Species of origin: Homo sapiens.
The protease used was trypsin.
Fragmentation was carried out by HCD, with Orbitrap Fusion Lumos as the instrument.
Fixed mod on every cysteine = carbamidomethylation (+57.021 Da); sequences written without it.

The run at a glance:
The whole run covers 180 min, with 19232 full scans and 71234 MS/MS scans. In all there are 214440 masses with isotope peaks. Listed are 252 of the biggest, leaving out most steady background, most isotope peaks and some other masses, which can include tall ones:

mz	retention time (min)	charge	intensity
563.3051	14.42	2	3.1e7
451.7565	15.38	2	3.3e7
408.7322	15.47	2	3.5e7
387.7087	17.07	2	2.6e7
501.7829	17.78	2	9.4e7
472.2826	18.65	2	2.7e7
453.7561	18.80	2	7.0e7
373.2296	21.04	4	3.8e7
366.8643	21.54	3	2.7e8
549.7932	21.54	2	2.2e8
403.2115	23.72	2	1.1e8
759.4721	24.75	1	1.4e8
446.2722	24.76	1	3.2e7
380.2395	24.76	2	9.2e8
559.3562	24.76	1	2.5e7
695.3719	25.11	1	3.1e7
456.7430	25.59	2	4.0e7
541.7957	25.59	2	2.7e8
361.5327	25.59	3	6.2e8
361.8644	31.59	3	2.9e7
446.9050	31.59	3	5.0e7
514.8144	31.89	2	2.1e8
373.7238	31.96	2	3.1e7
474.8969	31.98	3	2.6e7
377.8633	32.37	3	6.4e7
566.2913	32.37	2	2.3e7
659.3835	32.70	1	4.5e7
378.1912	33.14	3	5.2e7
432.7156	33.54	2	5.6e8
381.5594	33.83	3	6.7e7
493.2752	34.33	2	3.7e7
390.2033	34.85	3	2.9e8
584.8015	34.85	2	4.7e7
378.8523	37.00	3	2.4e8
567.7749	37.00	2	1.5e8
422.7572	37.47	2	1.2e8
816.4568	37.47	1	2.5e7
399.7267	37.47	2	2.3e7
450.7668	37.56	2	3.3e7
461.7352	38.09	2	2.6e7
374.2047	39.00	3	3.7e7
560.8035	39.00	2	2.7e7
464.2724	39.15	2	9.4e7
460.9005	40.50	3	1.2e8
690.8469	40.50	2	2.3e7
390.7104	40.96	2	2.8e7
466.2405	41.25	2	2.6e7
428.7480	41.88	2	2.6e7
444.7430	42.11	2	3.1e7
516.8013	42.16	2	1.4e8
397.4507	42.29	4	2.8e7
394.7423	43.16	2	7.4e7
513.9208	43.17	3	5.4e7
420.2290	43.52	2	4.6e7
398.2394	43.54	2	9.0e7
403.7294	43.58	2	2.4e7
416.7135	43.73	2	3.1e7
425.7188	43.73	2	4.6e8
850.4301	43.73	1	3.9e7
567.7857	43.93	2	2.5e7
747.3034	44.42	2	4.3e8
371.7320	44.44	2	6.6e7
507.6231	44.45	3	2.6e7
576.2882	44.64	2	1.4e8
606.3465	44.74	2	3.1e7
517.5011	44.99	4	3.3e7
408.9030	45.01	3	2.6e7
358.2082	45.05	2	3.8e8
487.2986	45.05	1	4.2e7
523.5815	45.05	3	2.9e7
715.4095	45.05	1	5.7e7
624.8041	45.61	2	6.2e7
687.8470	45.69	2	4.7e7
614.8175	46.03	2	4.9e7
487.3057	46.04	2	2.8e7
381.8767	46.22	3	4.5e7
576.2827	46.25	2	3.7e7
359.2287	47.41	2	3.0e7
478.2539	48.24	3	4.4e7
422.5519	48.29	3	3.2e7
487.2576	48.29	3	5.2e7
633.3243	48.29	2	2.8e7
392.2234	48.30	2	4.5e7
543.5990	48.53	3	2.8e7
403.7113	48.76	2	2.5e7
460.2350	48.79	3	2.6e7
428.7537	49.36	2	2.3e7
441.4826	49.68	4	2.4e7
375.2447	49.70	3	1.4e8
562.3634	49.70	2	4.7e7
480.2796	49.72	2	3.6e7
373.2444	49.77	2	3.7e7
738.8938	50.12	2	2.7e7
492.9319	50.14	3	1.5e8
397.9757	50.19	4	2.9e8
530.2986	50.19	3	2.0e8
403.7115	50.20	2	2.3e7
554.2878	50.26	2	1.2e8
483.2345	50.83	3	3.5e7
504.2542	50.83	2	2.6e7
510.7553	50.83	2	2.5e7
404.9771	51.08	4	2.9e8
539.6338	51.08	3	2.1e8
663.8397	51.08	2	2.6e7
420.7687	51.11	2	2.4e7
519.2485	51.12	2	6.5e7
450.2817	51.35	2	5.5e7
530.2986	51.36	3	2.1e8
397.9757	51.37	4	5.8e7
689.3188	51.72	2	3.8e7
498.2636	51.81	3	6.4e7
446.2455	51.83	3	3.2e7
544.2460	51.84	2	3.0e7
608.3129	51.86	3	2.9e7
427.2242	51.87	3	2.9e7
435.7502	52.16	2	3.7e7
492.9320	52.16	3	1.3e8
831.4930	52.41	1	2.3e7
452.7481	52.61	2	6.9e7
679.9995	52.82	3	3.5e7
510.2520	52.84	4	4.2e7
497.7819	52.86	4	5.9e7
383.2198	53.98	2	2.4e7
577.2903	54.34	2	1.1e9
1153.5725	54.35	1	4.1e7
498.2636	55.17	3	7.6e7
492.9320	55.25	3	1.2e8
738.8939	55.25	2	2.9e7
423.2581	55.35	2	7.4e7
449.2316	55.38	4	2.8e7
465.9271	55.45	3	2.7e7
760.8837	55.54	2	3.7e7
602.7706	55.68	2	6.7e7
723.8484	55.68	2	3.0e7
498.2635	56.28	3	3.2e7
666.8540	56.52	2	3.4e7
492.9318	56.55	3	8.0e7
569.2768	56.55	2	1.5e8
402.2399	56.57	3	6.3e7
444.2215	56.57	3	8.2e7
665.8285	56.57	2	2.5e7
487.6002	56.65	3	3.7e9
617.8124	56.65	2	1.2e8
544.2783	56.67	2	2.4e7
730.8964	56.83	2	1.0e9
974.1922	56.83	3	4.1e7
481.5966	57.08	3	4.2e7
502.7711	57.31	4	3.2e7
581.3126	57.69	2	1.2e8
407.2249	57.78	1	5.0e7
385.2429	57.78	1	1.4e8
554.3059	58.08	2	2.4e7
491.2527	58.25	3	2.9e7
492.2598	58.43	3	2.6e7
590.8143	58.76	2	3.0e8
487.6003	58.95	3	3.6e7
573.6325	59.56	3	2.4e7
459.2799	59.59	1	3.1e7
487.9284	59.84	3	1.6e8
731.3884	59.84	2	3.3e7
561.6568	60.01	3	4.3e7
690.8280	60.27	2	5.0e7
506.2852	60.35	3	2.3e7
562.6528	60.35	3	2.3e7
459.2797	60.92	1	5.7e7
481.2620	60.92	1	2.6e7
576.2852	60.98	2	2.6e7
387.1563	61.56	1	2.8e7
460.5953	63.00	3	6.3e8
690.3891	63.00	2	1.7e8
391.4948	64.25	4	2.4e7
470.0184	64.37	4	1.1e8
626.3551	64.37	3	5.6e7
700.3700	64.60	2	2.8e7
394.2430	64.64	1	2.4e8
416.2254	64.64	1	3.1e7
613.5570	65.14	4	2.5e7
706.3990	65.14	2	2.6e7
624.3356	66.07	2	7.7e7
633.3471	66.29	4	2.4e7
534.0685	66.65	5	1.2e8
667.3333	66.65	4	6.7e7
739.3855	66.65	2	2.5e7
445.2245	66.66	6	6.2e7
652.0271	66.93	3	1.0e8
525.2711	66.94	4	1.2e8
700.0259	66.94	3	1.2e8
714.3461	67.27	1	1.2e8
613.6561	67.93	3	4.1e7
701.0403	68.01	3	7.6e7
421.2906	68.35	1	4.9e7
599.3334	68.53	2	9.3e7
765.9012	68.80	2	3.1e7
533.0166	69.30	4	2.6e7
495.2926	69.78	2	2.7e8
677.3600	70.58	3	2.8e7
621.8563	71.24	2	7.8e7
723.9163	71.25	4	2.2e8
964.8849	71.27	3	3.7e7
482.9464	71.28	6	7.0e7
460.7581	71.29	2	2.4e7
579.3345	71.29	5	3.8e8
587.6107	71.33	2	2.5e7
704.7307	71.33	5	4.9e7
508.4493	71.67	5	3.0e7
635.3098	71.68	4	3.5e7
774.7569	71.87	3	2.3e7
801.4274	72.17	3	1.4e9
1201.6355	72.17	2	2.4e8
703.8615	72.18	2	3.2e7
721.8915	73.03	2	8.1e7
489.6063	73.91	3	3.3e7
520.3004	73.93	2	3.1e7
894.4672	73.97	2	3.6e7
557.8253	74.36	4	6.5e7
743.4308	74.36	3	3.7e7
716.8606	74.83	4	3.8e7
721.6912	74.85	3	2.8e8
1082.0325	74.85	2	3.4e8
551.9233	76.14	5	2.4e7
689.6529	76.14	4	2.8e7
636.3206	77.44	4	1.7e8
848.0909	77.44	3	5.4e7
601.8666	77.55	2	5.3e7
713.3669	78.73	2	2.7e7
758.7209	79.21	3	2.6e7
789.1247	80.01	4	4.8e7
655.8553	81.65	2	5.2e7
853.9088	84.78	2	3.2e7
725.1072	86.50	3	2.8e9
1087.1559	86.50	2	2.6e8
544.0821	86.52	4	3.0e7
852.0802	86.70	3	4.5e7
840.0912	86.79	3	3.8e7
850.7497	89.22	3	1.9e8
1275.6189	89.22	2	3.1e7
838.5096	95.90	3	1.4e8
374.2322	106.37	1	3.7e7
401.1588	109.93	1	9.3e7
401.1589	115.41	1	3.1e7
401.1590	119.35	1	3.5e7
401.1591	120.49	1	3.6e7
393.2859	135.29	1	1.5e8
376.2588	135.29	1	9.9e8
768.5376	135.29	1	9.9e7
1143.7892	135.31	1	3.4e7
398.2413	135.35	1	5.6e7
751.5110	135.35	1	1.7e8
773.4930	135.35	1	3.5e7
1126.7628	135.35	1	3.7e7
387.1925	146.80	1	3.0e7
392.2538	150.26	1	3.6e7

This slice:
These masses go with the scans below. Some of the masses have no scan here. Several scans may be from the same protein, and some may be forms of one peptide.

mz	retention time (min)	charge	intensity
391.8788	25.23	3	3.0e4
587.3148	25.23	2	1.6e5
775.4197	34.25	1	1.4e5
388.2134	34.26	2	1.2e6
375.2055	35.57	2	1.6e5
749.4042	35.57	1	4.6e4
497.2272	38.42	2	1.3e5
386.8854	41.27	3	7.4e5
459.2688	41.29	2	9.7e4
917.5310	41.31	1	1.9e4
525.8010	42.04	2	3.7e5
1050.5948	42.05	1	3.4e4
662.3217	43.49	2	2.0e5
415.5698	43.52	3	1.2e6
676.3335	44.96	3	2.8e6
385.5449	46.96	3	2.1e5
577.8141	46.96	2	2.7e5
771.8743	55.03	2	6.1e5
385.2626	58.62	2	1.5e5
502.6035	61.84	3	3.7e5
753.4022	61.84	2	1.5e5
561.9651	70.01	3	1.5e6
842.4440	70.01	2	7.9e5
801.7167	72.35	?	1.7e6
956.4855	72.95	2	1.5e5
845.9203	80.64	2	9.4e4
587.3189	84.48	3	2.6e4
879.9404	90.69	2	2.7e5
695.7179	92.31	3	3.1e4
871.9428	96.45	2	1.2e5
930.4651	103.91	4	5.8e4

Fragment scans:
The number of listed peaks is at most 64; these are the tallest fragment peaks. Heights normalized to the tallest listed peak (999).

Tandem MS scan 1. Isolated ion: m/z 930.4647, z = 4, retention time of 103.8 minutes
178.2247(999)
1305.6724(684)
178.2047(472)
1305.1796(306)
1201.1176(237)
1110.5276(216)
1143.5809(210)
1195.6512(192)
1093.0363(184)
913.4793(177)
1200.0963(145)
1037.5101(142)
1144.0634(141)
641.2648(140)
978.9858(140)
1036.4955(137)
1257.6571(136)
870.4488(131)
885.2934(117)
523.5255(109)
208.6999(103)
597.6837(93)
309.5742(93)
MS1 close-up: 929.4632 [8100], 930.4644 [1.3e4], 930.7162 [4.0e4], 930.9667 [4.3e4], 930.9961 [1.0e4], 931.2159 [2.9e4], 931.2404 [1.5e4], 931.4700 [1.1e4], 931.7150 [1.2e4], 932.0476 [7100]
Sequence: TNFDYLQEVPILTLDVNEDFK[+114.0429]DKYESLVEK
Certainty: outside chance
Not ruled out: TNFDYLQEVPILTLDVNEDFKDK[+114.0429]YESLVEK [outside chance]; TNFDYLQEVPILTLDVNEDFKDKYESLVEK[+114.0429] [outside chance]
Same sequence; the site is what is uncertain.
Peak labels (first sequence):
641.2648 b5
870.4488 y21(3+)
978.9858 y15(2+)
1036.4955 y16(2+)
1093.0363 y17(2+)
1110.5276 b9
1143.5809 y18(2+)
1200.0963 y19(2+)
1305.1796 y21(2+)
1305.6724 y21(2+) M+1

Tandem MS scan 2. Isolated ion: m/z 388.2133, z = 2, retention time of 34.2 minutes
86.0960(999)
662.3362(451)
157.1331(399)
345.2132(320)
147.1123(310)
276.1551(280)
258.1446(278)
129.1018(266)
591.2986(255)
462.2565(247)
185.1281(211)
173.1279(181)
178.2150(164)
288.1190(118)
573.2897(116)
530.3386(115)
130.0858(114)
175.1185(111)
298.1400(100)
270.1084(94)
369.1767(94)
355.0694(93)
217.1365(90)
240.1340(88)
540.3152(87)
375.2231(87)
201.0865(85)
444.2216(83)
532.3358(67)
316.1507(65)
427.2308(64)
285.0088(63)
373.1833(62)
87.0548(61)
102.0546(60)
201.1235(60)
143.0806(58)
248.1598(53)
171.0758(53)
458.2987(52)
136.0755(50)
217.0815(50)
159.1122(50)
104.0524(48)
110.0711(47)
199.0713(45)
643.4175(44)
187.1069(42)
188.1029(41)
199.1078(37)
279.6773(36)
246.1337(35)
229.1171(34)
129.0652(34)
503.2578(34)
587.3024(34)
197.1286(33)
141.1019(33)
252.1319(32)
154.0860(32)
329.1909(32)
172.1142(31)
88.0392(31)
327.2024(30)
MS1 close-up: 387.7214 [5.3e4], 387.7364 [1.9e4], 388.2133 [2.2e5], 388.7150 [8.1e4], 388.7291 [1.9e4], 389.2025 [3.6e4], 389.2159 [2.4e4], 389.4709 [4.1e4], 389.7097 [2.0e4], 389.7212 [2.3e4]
Sequence: LAESVEK
Certainty: secure
Peak labels:
86.0960 immonium L/I
102.0546 immonium E
129.1018 y1-18
130.0858 y1-17
147.1123 y1
157.1331 a2
159.1122 int SV-28
185.1281 b2
187.1069 int SV
199.0713 int ES-18
201.0865 int AE
201.1235 int VE-28
217.0815 int ES
229.1171 int VE
258.1446 y2-18
270.1084 int AES-18
276.1551 y2
288.1190 int AES
298.1400 int ESV-18
316.1507 int ESV
375.2231 y3
462.2565 y4
573.2897 y5-18
591.2986 y5
662.3362 y6

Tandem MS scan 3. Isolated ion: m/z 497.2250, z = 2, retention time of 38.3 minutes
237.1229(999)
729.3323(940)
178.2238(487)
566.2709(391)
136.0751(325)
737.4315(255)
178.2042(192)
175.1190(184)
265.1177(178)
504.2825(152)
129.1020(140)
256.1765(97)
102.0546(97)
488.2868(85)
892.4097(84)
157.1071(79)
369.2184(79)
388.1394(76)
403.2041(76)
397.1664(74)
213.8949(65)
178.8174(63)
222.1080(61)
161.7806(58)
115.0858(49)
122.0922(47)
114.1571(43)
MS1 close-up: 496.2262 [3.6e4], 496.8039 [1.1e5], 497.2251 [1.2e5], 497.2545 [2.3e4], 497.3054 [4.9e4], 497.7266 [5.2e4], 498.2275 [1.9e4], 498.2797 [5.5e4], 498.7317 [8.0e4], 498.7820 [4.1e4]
Sequence: TYYYNNR
Certainty: secure
Peak labels:
136.0751 immonium Y
157.1071 y1-18
175.1190 y1
237.1229 a2
265.1177 b2
403.2041 y3
566.2709 y4
729.3323 y5
892.4097 y6

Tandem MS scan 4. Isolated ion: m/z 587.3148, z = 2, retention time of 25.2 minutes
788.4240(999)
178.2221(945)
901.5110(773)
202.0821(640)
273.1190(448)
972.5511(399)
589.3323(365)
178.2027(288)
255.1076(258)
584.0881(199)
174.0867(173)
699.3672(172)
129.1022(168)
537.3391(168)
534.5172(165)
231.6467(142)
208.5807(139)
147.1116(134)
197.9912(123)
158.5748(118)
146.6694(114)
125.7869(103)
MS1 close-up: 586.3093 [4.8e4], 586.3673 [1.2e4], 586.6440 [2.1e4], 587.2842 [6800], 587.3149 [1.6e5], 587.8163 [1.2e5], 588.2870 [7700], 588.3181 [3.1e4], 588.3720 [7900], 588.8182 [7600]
Sequence: SNAAAAALDK[+114.0429]K
Certainty: probable
Peak labels:
129.1022 y1-18
147.1116 y1
174.0867 a2
202.0821 b2
255.1076 b3-18
273.1190 b3
901.5110 y8
972.5511 y9

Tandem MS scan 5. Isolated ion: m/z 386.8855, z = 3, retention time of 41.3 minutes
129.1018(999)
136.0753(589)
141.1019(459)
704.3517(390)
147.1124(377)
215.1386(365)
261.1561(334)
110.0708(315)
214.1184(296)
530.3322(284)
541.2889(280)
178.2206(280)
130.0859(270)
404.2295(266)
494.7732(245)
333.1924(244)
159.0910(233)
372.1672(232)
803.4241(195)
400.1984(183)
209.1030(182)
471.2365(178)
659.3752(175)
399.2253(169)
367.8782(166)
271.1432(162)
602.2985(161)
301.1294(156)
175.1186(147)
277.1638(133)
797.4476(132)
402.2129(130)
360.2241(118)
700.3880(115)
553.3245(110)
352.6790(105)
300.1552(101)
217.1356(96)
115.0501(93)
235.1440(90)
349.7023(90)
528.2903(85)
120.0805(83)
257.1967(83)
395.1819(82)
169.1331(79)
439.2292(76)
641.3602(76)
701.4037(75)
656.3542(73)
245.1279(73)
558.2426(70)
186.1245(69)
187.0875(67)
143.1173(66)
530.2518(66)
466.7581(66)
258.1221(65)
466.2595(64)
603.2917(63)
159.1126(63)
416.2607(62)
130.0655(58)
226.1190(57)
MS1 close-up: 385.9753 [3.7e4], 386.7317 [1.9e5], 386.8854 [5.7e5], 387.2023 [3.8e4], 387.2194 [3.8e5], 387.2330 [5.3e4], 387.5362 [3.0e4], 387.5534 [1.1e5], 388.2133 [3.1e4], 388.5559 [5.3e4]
Sequence: LK[+114.0429]VYHAWK
Certainty: secure
Peak labels:
110.0708 immonium H
129.1018 y1-18
130.0859 y1-17
136.0753 immonium Y
147.1124 y1
159.0910 immonium W
333.1924 y2
352.6790 y5(2+)
372.1672 int YHA
395.1819 int HAW
400.1984 int VYH
402.2129 y6(2+)
404.2295 y3
471.2365 int VYHA
541.2889 y4
558.2426 int YHAW
704.3517 y5
803.4241 y6
Another precursor seems to contribute: LEGIVNK (2+), giving y2 261.1561, b3 300.1552, y3 360.2241, y5 530.3322, y6 659.3752

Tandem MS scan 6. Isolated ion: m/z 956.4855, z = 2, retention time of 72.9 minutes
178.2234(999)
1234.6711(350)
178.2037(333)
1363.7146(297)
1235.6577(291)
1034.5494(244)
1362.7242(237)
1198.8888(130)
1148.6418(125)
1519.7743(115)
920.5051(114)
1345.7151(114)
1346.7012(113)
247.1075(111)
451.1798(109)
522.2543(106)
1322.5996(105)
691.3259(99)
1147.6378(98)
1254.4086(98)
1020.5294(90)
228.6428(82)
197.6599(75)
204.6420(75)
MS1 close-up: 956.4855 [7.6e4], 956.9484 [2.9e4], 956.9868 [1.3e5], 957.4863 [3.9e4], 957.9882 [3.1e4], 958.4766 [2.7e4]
Sequence: YTEGVQSLNWTK[+114.0429]IMK
Certainty: favoured
Not ruled out: YTEGVQSLNWTKIMK[+114.0429] [outside chance]
Same sequence; the site is what is uncertain.
Peak labels (first sequence):
247.1075 b2-18
451.1798 b4
920.5051 y6
1034.5494 y7
1147.6378 y8
1148.6418 y8 M+1
1234.6711 y9
1345.7151 y10-17
1362.7242 y10

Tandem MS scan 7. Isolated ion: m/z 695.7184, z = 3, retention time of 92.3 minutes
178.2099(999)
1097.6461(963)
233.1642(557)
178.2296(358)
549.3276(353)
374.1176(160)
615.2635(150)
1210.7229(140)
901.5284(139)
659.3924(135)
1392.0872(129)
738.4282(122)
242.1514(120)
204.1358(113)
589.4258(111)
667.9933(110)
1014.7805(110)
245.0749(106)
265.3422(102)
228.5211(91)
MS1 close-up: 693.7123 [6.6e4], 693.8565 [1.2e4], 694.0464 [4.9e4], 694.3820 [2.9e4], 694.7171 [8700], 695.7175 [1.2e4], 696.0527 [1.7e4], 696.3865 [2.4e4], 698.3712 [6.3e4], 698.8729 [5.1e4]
Sequence: FIEDELQIPVK[+114.0429]WIGVGK
Certainty: probable
Peak labels:
204.1358 y2
233.1642 a2
242.1514 int LQ
374.1176 int EDE
549.3276 y9(2+)
659.3924 y6
738.4282 int PVK[+114.0429]WI
901.5284 y7
1097.6461 y9
1210.7229 y10

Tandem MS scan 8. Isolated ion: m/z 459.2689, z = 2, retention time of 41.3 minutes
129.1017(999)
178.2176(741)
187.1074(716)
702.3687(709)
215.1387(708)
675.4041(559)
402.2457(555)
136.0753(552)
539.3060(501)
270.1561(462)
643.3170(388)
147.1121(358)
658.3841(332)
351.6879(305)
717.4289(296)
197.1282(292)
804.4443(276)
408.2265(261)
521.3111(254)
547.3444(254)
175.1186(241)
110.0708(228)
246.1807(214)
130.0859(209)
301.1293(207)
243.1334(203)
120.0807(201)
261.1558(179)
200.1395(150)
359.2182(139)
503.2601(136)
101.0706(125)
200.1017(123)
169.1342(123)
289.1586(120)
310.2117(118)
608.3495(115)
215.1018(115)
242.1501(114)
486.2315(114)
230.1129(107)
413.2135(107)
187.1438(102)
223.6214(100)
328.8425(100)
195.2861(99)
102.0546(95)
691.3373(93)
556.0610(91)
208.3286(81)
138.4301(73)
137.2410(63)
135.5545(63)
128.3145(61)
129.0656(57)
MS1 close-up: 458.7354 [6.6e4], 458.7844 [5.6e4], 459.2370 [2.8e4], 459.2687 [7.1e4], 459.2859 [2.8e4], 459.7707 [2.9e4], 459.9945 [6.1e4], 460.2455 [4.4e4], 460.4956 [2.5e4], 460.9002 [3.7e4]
Sequence: LEQSTIVK
Certainty: probable
Peak labels:
101.0706 immonium Q
102.0546 immonium E
129.1017 y1-18
130.0859 y1-17
147.1121 y1
215.1387 a2
243.1334 b2
246.1807 y2
547.3444 y5
675.4041 y6
804.4443 y7

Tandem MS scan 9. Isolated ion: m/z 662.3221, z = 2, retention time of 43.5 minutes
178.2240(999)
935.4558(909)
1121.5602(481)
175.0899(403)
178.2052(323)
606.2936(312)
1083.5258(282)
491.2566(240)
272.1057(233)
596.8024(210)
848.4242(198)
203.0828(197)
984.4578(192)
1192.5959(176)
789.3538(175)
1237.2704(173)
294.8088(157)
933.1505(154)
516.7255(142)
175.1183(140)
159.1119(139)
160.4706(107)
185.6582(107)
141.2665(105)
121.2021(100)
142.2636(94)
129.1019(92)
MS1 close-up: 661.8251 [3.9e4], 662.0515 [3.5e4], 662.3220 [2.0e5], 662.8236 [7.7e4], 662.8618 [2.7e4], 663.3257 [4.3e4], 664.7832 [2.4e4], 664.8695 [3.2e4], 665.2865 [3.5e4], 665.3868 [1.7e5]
Sequence: MASVSK[+114.0429]DGTWK
Certainty: secure
Peak labels:
129.1019 y1-18
175.0899 a2
203.0828 b2
272.1057 b3-18
491.2566 y4
596.8024 y10(2+)
606.2936 y5
848.4242 y6
935.4558 y7
1121.5602 y9
1192.5959 y10

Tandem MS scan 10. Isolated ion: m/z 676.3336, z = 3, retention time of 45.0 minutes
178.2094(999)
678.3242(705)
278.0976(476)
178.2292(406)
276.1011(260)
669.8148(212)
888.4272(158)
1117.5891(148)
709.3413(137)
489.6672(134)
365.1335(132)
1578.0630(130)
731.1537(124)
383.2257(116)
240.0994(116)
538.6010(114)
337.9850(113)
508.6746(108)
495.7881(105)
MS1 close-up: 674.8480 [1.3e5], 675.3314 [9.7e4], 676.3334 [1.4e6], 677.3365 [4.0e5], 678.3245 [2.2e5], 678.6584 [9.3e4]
Sequence: none found

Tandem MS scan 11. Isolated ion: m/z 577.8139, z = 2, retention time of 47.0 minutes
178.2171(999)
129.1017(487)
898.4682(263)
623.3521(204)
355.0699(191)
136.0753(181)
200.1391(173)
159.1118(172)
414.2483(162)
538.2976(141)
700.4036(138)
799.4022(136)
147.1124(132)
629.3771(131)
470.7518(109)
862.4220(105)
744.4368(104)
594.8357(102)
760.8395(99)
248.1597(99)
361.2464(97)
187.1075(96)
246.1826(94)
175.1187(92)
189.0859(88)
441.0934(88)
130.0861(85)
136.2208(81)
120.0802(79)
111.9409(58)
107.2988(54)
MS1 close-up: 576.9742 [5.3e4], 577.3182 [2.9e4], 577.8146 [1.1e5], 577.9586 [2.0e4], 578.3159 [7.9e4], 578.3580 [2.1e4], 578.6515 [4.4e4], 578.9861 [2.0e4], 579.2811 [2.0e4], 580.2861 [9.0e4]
Sequence: KQVFDQYVK
Certainty: probable
Peak labels:
120.0802 immonium F
129.1017 y1-18
130.0861 y1-17
136.0753 immonium Y
147.1124 y1
246.1826 y2
799.4022 y6
898.4682 y7

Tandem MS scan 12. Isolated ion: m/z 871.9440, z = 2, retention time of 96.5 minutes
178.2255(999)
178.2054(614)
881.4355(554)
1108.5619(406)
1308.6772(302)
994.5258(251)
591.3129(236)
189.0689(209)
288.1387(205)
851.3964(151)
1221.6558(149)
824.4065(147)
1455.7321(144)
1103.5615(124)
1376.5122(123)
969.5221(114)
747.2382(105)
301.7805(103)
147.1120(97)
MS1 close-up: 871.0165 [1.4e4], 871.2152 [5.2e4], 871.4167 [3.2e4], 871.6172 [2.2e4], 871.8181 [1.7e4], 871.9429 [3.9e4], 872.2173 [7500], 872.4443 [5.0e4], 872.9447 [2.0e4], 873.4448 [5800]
Sequence: GMVFSINLGFSDLTNK
Certainty: secure
Peak labels:
147.1120 y1
189.0689 b2
288.1387 b3
824.4065 y7
881.4355 y8
994.5258 y9
1108.5619 y10
1221.6558 y11
1308.6772 y12
1455.7321 y13

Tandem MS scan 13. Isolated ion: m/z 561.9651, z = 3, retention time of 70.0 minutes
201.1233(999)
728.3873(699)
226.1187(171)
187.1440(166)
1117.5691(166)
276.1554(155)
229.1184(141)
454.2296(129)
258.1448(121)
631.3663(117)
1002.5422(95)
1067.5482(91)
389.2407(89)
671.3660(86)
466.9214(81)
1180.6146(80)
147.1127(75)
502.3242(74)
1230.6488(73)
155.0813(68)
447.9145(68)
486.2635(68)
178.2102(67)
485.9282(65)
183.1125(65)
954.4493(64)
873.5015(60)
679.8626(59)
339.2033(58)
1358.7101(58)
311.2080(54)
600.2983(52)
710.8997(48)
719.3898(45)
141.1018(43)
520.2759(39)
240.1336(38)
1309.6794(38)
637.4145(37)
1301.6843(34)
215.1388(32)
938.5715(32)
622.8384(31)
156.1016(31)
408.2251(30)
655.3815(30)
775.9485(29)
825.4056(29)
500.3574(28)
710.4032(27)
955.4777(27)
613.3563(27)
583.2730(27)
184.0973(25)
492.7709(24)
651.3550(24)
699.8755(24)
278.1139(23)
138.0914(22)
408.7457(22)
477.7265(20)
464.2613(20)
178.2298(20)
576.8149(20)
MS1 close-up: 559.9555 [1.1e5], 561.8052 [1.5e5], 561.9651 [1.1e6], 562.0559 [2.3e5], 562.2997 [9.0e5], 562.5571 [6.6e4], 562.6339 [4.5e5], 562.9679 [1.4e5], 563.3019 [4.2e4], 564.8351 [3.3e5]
Sequence: DLPGALDEK[+114.0429]ELIEK
Certainty: secure
Peak labels:
147.1127 y1
155.0813 int PG
201.1233 a2
226.1187 int PGA
229.1184 b2
258.1448 y2-18
276.1554 y2
339.2033 int LPGA
389.2407 y3
454.2296 b5
485.9282 y12(3+)
486.2635 y12(3+) M+1
492.7709 y7-18(2+)
502.3242 y4
583.2730 b10-17(2+)
600.2983 int LDEK[+114.0429]
613.3563 y5-18
631.3663 y5
651.3550 y10(2+)
679.8626 y11(2+)
719.3898 y12-18(2+)
728.3873 y12(2+)
873.5015 y6
1002.5422 y7
1117.5691 y8
1230.6488 y9
1301.6843 y10
1358.7101 y11

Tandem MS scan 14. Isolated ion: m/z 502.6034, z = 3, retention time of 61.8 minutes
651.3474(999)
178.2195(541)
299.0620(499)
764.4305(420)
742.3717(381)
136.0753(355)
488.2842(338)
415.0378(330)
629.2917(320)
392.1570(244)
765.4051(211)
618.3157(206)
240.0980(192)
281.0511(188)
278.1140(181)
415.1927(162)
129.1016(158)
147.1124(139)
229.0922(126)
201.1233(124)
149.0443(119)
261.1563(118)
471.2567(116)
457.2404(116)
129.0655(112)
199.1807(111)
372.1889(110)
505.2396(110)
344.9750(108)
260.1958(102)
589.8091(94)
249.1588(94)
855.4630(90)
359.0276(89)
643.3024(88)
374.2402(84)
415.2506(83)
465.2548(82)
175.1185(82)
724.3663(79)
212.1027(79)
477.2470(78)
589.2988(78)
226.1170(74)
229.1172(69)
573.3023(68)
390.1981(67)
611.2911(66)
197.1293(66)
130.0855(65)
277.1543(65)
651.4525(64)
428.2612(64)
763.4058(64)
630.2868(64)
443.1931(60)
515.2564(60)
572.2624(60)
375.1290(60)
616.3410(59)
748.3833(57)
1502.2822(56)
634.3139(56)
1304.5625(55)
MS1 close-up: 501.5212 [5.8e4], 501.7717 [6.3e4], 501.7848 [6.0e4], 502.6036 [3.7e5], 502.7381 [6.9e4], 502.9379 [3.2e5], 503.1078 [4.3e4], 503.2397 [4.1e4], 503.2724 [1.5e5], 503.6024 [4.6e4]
Sequence: GDK[+114.0429]VDILYNNIK
Certainty: secure
Peak labels:
129.1016 y1-18
130.0855 y1-17
136.0753 immonium Y
147.1124 y1
260.1958 y2
374.2402 y3
392.1570 int YNN
415.1927 b3
457.2404 int DK[+114.0429]V
471.2567 y4-17
488.2842 y4
505.2396 int LYNN
629.2917 b5
634.3139 y5-17
651.3474 y5
724.3663 b6-18
742.3717 b6
764.4305 y6
855.4630 b7

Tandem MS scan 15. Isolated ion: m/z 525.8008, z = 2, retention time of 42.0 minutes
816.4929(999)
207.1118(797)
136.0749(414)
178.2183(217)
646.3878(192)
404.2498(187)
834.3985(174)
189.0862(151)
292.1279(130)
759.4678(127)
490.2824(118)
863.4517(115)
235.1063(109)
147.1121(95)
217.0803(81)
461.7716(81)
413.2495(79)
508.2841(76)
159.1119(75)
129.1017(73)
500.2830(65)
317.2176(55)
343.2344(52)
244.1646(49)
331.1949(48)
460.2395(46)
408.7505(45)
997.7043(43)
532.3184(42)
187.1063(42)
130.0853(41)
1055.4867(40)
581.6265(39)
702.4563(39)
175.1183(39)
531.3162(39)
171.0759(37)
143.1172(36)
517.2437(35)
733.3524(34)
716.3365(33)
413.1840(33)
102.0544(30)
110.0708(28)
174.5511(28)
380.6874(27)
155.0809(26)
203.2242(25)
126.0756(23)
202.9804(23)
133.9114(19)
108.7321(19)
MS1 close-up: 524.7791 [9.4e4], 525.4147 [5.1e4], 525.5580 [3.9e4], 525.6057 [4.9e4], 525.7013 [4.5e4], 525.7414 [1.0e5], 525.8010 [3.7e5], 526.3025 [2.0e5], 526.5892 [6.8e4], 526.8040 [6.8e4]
Sequence: AYGLK[+114.0429]SGLK
Certainty: secure
Peak labels:
129.1017 y1-18
130.0853 y1-17
136.0749 immonium Y
147.1121 y1
207.1118 a2
235.1063 b2
292.1279 b3
317.2176 y3
404.2498 y4
408.7505 y7(2+)
413.2495 int GLK[+114.0429]
490.2824 y8(2+)
500.2830 int GLK[+114.0429]S
646.3878 y5
759.4678 y6
816.4929 y7

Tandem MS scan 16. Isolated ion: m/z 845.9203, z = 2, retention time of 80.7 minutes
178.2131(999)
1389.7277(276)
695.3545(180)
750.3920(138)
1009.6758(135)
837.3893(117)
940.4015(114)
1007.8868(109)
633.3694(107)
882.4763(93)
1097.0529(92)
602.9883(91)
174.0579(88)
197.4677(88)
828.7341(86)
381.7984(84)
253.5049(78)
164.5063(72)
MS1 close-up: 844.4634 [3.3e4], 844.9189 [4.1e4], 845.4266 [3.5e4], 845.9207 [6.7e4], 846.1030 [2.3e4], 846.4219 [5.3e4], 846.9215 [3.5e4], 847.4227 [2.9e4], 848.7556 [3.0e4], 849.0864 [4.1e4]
Sequence: [+42.0106]-MQPDMSLNVIK[+114.0429]MK
Certainty: favoured
Not ruled out: [+42.0106]-MQPDMSLNVIKMK[+114.0429] [outside chance]
Same sequence; the site is what is uncertain.
Peak labels (first sequence):
174.0579 b1
633.3694 y4
695.3545 y11(2+)
750.3920 y12-18(2+)
1389.7277 y11

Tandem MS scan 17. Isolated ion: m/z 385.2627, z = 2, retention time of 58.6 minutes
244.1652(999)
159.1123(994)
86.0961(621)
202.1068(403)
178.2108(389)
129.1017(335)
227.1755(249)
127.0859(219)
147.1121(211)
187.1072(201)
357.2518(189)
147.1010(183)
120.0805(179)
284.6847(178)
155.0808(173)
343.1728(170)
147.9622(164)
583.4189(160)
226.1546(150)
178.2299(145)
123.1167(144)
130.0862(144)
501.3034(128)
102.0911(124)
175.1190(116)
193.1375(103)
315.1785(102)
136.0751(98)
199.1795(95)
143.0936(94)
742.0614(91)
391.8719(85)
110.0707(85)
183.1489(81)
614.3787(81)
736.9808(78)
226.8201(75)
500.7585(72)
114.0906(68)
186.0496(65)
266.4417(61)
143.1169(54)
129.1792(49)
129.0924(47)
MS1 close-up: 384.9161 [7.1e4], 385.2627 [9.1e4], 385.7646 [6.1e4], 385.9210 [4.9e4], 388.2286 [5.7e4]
Sequence: none found

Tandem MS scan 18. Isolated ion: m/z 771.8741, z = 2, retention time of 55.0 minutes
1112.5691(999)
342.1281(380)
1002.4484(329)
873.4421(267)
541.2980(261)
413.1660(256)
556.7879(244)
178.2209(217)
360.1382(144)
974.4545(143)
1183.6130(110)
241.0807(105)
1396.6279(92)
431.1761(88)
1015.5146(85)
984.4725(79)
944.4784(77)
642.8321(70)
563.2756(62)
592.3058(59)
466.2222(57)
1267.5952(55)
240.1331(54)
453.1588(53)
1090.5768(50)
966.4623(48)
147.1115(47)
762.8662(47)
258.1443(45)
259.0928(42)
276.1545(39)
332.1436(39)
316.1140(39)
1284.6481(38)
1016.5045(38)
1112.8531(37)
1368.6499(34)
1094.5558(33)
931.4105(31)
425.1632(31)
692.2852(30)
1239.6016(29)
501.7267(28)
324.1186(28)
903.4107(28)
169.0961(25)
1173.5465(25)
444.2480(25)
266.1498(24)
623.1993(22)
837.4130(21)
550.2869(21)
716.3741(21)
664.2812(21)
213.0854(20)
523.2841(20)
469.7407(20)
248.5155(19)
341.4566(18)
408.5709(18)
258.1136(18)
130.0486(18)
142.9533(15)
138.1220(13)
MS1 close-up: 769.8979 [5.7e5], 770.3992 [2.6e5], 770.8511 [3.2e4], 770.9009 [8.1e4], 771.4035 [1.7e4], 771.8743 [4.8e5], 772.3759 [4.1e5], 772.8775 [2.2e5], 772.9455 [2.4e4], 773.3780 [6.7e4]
Sequence: no reliable match

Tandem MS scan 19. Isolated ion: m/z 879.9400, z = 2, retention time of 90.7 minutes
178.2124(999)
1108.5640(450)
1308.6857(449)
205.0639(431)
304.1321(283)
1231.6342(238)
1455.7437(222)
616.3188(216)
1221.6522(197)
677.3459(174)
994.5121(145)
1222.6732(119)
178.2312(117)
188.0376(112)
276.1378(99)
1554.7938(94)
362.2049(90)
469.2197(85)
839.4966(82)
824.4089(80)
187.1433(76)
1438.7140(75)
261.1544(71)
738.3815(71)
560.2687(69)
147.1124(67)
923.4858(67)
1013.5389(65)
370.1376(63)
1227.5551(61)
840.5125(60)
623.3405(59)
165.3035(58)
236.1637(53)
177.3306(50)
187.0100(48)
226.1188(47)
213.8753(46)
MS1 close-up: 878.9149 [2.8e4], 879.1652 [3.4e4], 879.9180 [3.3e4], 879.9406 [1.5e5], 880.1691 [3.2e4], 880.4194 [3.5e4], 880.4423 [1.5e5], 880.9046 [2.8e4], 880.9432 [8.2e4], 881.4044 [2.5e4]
Against scan 12, this peptide measures about 15.99 Da heavier. Shared peaks include scan 12's y1, y7, y9, y10, y11, y12 and y13. Moved by the same mass: that scan's b2 to 205.0639, b3 to 304.1321.
Sequence: GM[+15.9949]VFSINLGFSDLTNK
Certainty: secure
Peak labels:
147.1124 y1
205.0639 b2
261.1544 y2
276.1378 a3
304.1321 b3
362.2049 y3
677.3459 y6
824.4089 y7
994.5121 y9
1108.5640 y10
1221.6522 y11
1308.6857 y12
1438.7140 y13-17
1455.7437 y13
1554.7938 y14

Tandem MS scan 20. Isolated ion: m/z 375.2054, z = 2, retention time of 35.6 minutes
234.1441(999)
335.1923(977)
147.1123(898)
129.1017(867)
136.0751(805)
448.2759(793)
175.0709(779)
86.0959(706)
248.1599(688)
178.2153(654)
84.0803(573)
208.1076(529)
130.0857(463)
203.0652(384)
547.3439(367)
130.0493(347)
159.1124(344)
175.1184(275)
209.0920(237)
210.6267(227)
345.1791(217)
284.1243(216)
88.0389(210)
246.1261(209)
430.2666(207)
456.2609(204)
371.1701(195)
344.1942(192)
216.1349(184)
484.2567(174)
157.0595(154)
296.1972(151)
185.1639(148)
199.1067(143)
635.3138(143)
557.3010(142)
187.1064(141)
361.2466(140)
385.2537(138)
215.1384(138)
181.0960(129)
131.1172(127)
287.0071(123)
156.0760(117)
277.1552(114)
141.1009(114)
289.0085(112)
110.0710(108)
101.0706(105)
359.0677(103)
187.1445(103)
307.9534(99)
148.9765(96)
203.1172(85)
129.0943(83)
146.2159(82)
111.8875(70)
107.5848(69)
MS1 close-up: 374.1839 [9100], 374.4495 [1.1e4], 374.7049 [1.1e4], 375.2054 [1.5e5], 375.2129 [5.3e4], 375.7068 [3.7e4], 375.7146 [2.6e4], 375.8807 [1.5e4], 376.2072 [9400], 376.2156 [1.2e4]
Sequence: DSVLTSK
Certainty: probable
Peak labels:
84.0803 immonium K-17
86.0959 immonium L/I
88.0389 a1
129.1017 y1-18
130.0857 y1-17
147.1123 y1
159.1124 int SV-28
175.0709 a2
187.1064 int SV
187.1445 int LT-28
203.0652 b2
215.1384 int LT
216.1349 y2-18
234.1441 y2
284.1243 b3-18
335.1923 y3
430.2666 y4-18
448.2759 y4
547.3439 y5

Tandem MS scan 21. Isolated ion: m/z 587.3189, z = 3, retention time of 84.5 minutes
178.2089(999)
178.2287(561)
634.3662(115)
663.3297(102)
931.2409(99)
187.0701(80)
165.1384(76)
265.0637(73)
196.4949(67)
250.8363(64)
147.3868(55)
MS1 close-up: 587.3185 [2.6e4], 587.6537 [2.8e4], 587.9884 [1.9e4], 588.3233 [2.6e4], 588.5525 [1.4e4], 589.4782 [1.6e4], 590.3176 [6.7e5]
Sequence: GEVIK[+114.0429]AWDIAIATMK
Certainty: uncertain
Peak labels:
187.0701 b2
634.3662 y6

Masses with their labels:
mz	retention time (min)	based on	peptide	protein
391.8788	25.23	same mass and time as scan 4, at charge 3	SNAAAAALDK[+114.0429]K	MYH6 (or a close relative)
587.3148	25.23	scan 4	SNAAAAALDK[+114.0429]K	MYH6 (or a close relative)
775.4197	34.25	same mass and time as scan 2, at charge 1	LAESVEK	SUPT16H
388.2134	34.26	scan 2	LAESVEK	SUPT16H
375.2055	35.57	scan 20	DSVLTSK	DNAJC8
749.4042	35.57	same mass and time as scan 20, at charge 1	DSVLTSK	DNAJC8
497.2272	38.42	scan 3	TYYYNNR	TCERG1
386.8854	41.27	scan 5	LK[+114.0429]VYHAWK	MYO6
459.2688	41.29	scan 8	LEQSTIVK	FKBP4
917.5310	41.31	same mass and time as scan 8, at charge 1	LEQSTIVK	FKBP4
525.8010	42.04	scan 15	AYGLK[+114.0429]SGLK	XRCC6
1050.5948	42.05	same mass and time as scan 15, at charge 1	AYGLK[+114.0429]SGLK	XRCC6
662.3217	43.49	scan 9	MASVSK[+114.0429]DGTWK	TBL2
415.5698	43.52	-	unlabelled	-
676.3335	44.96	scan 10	unlabelled	-
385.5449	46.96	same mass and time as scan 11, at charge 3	KQVFDQYVK	TCERG1
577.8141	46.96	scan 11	KQVFDQYVK	TCERG1
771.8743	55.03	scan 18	unlabelled	-
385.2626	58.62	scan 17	unlabelled	-
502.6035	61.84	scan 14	GDK[+114.0429]VDILYNNIK	SUPT16H
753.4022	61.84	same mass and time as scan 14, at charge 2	GDK[+114.0429]VDILYNNIK	SUPT16H
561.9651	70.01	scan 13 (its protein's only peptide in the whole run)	DLPGALDEK[+114.0429]ELIEK	ARL8A (rests on one peptide)
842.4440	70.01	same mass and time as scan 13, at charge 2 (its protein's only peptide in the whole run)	DLPGALDEK[+114.0429]ELIEK	ARL8A (rests on one peptide)
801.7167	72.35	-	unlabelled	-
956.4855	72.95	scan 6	YTEGVQSLNWTK[+114.0429]IMK (site uncertain)	SUPT16H
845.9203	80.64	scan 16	[+42.0106]-MQPDMSLNVIK[+114.0429]MK (site uncertain)	RIPK1
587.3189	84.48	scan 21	GEVIK[+114.0429]AWDIAIATMK (uncertain)	FKBP4, if the peptide is right
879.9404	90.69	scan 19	GM[+15.9949]VFSINLGFSDLTNK	SUPT16H
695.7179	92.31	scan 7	FIEDELQIPVK[+114.0429]WIGVGK	ADSS2
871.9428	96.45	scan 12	GMVFSINLGFSDLTNK	SUPT16H
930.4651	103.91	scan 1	TNFDYLQEVPILTLDVNEDFK[+114.0429]DKYESLVEK (only a guess)	DCK, if the peptide is right

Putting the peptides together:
- Scans 2, 6, 12, 14 and 19: 4 peptides of FACT complex subunit SPT16 (SUPT16H, Q9Y5B9). These scans cover residues 217-223, 374-389, 694-705 and 893-907 of its 1047 residues.
- Scans 3 and 11: 2 peptides of Transcription elongation regulator 1 (TCERG1, O14776). These scans cover residues 445-451 and 703-711 of its 1098 residues.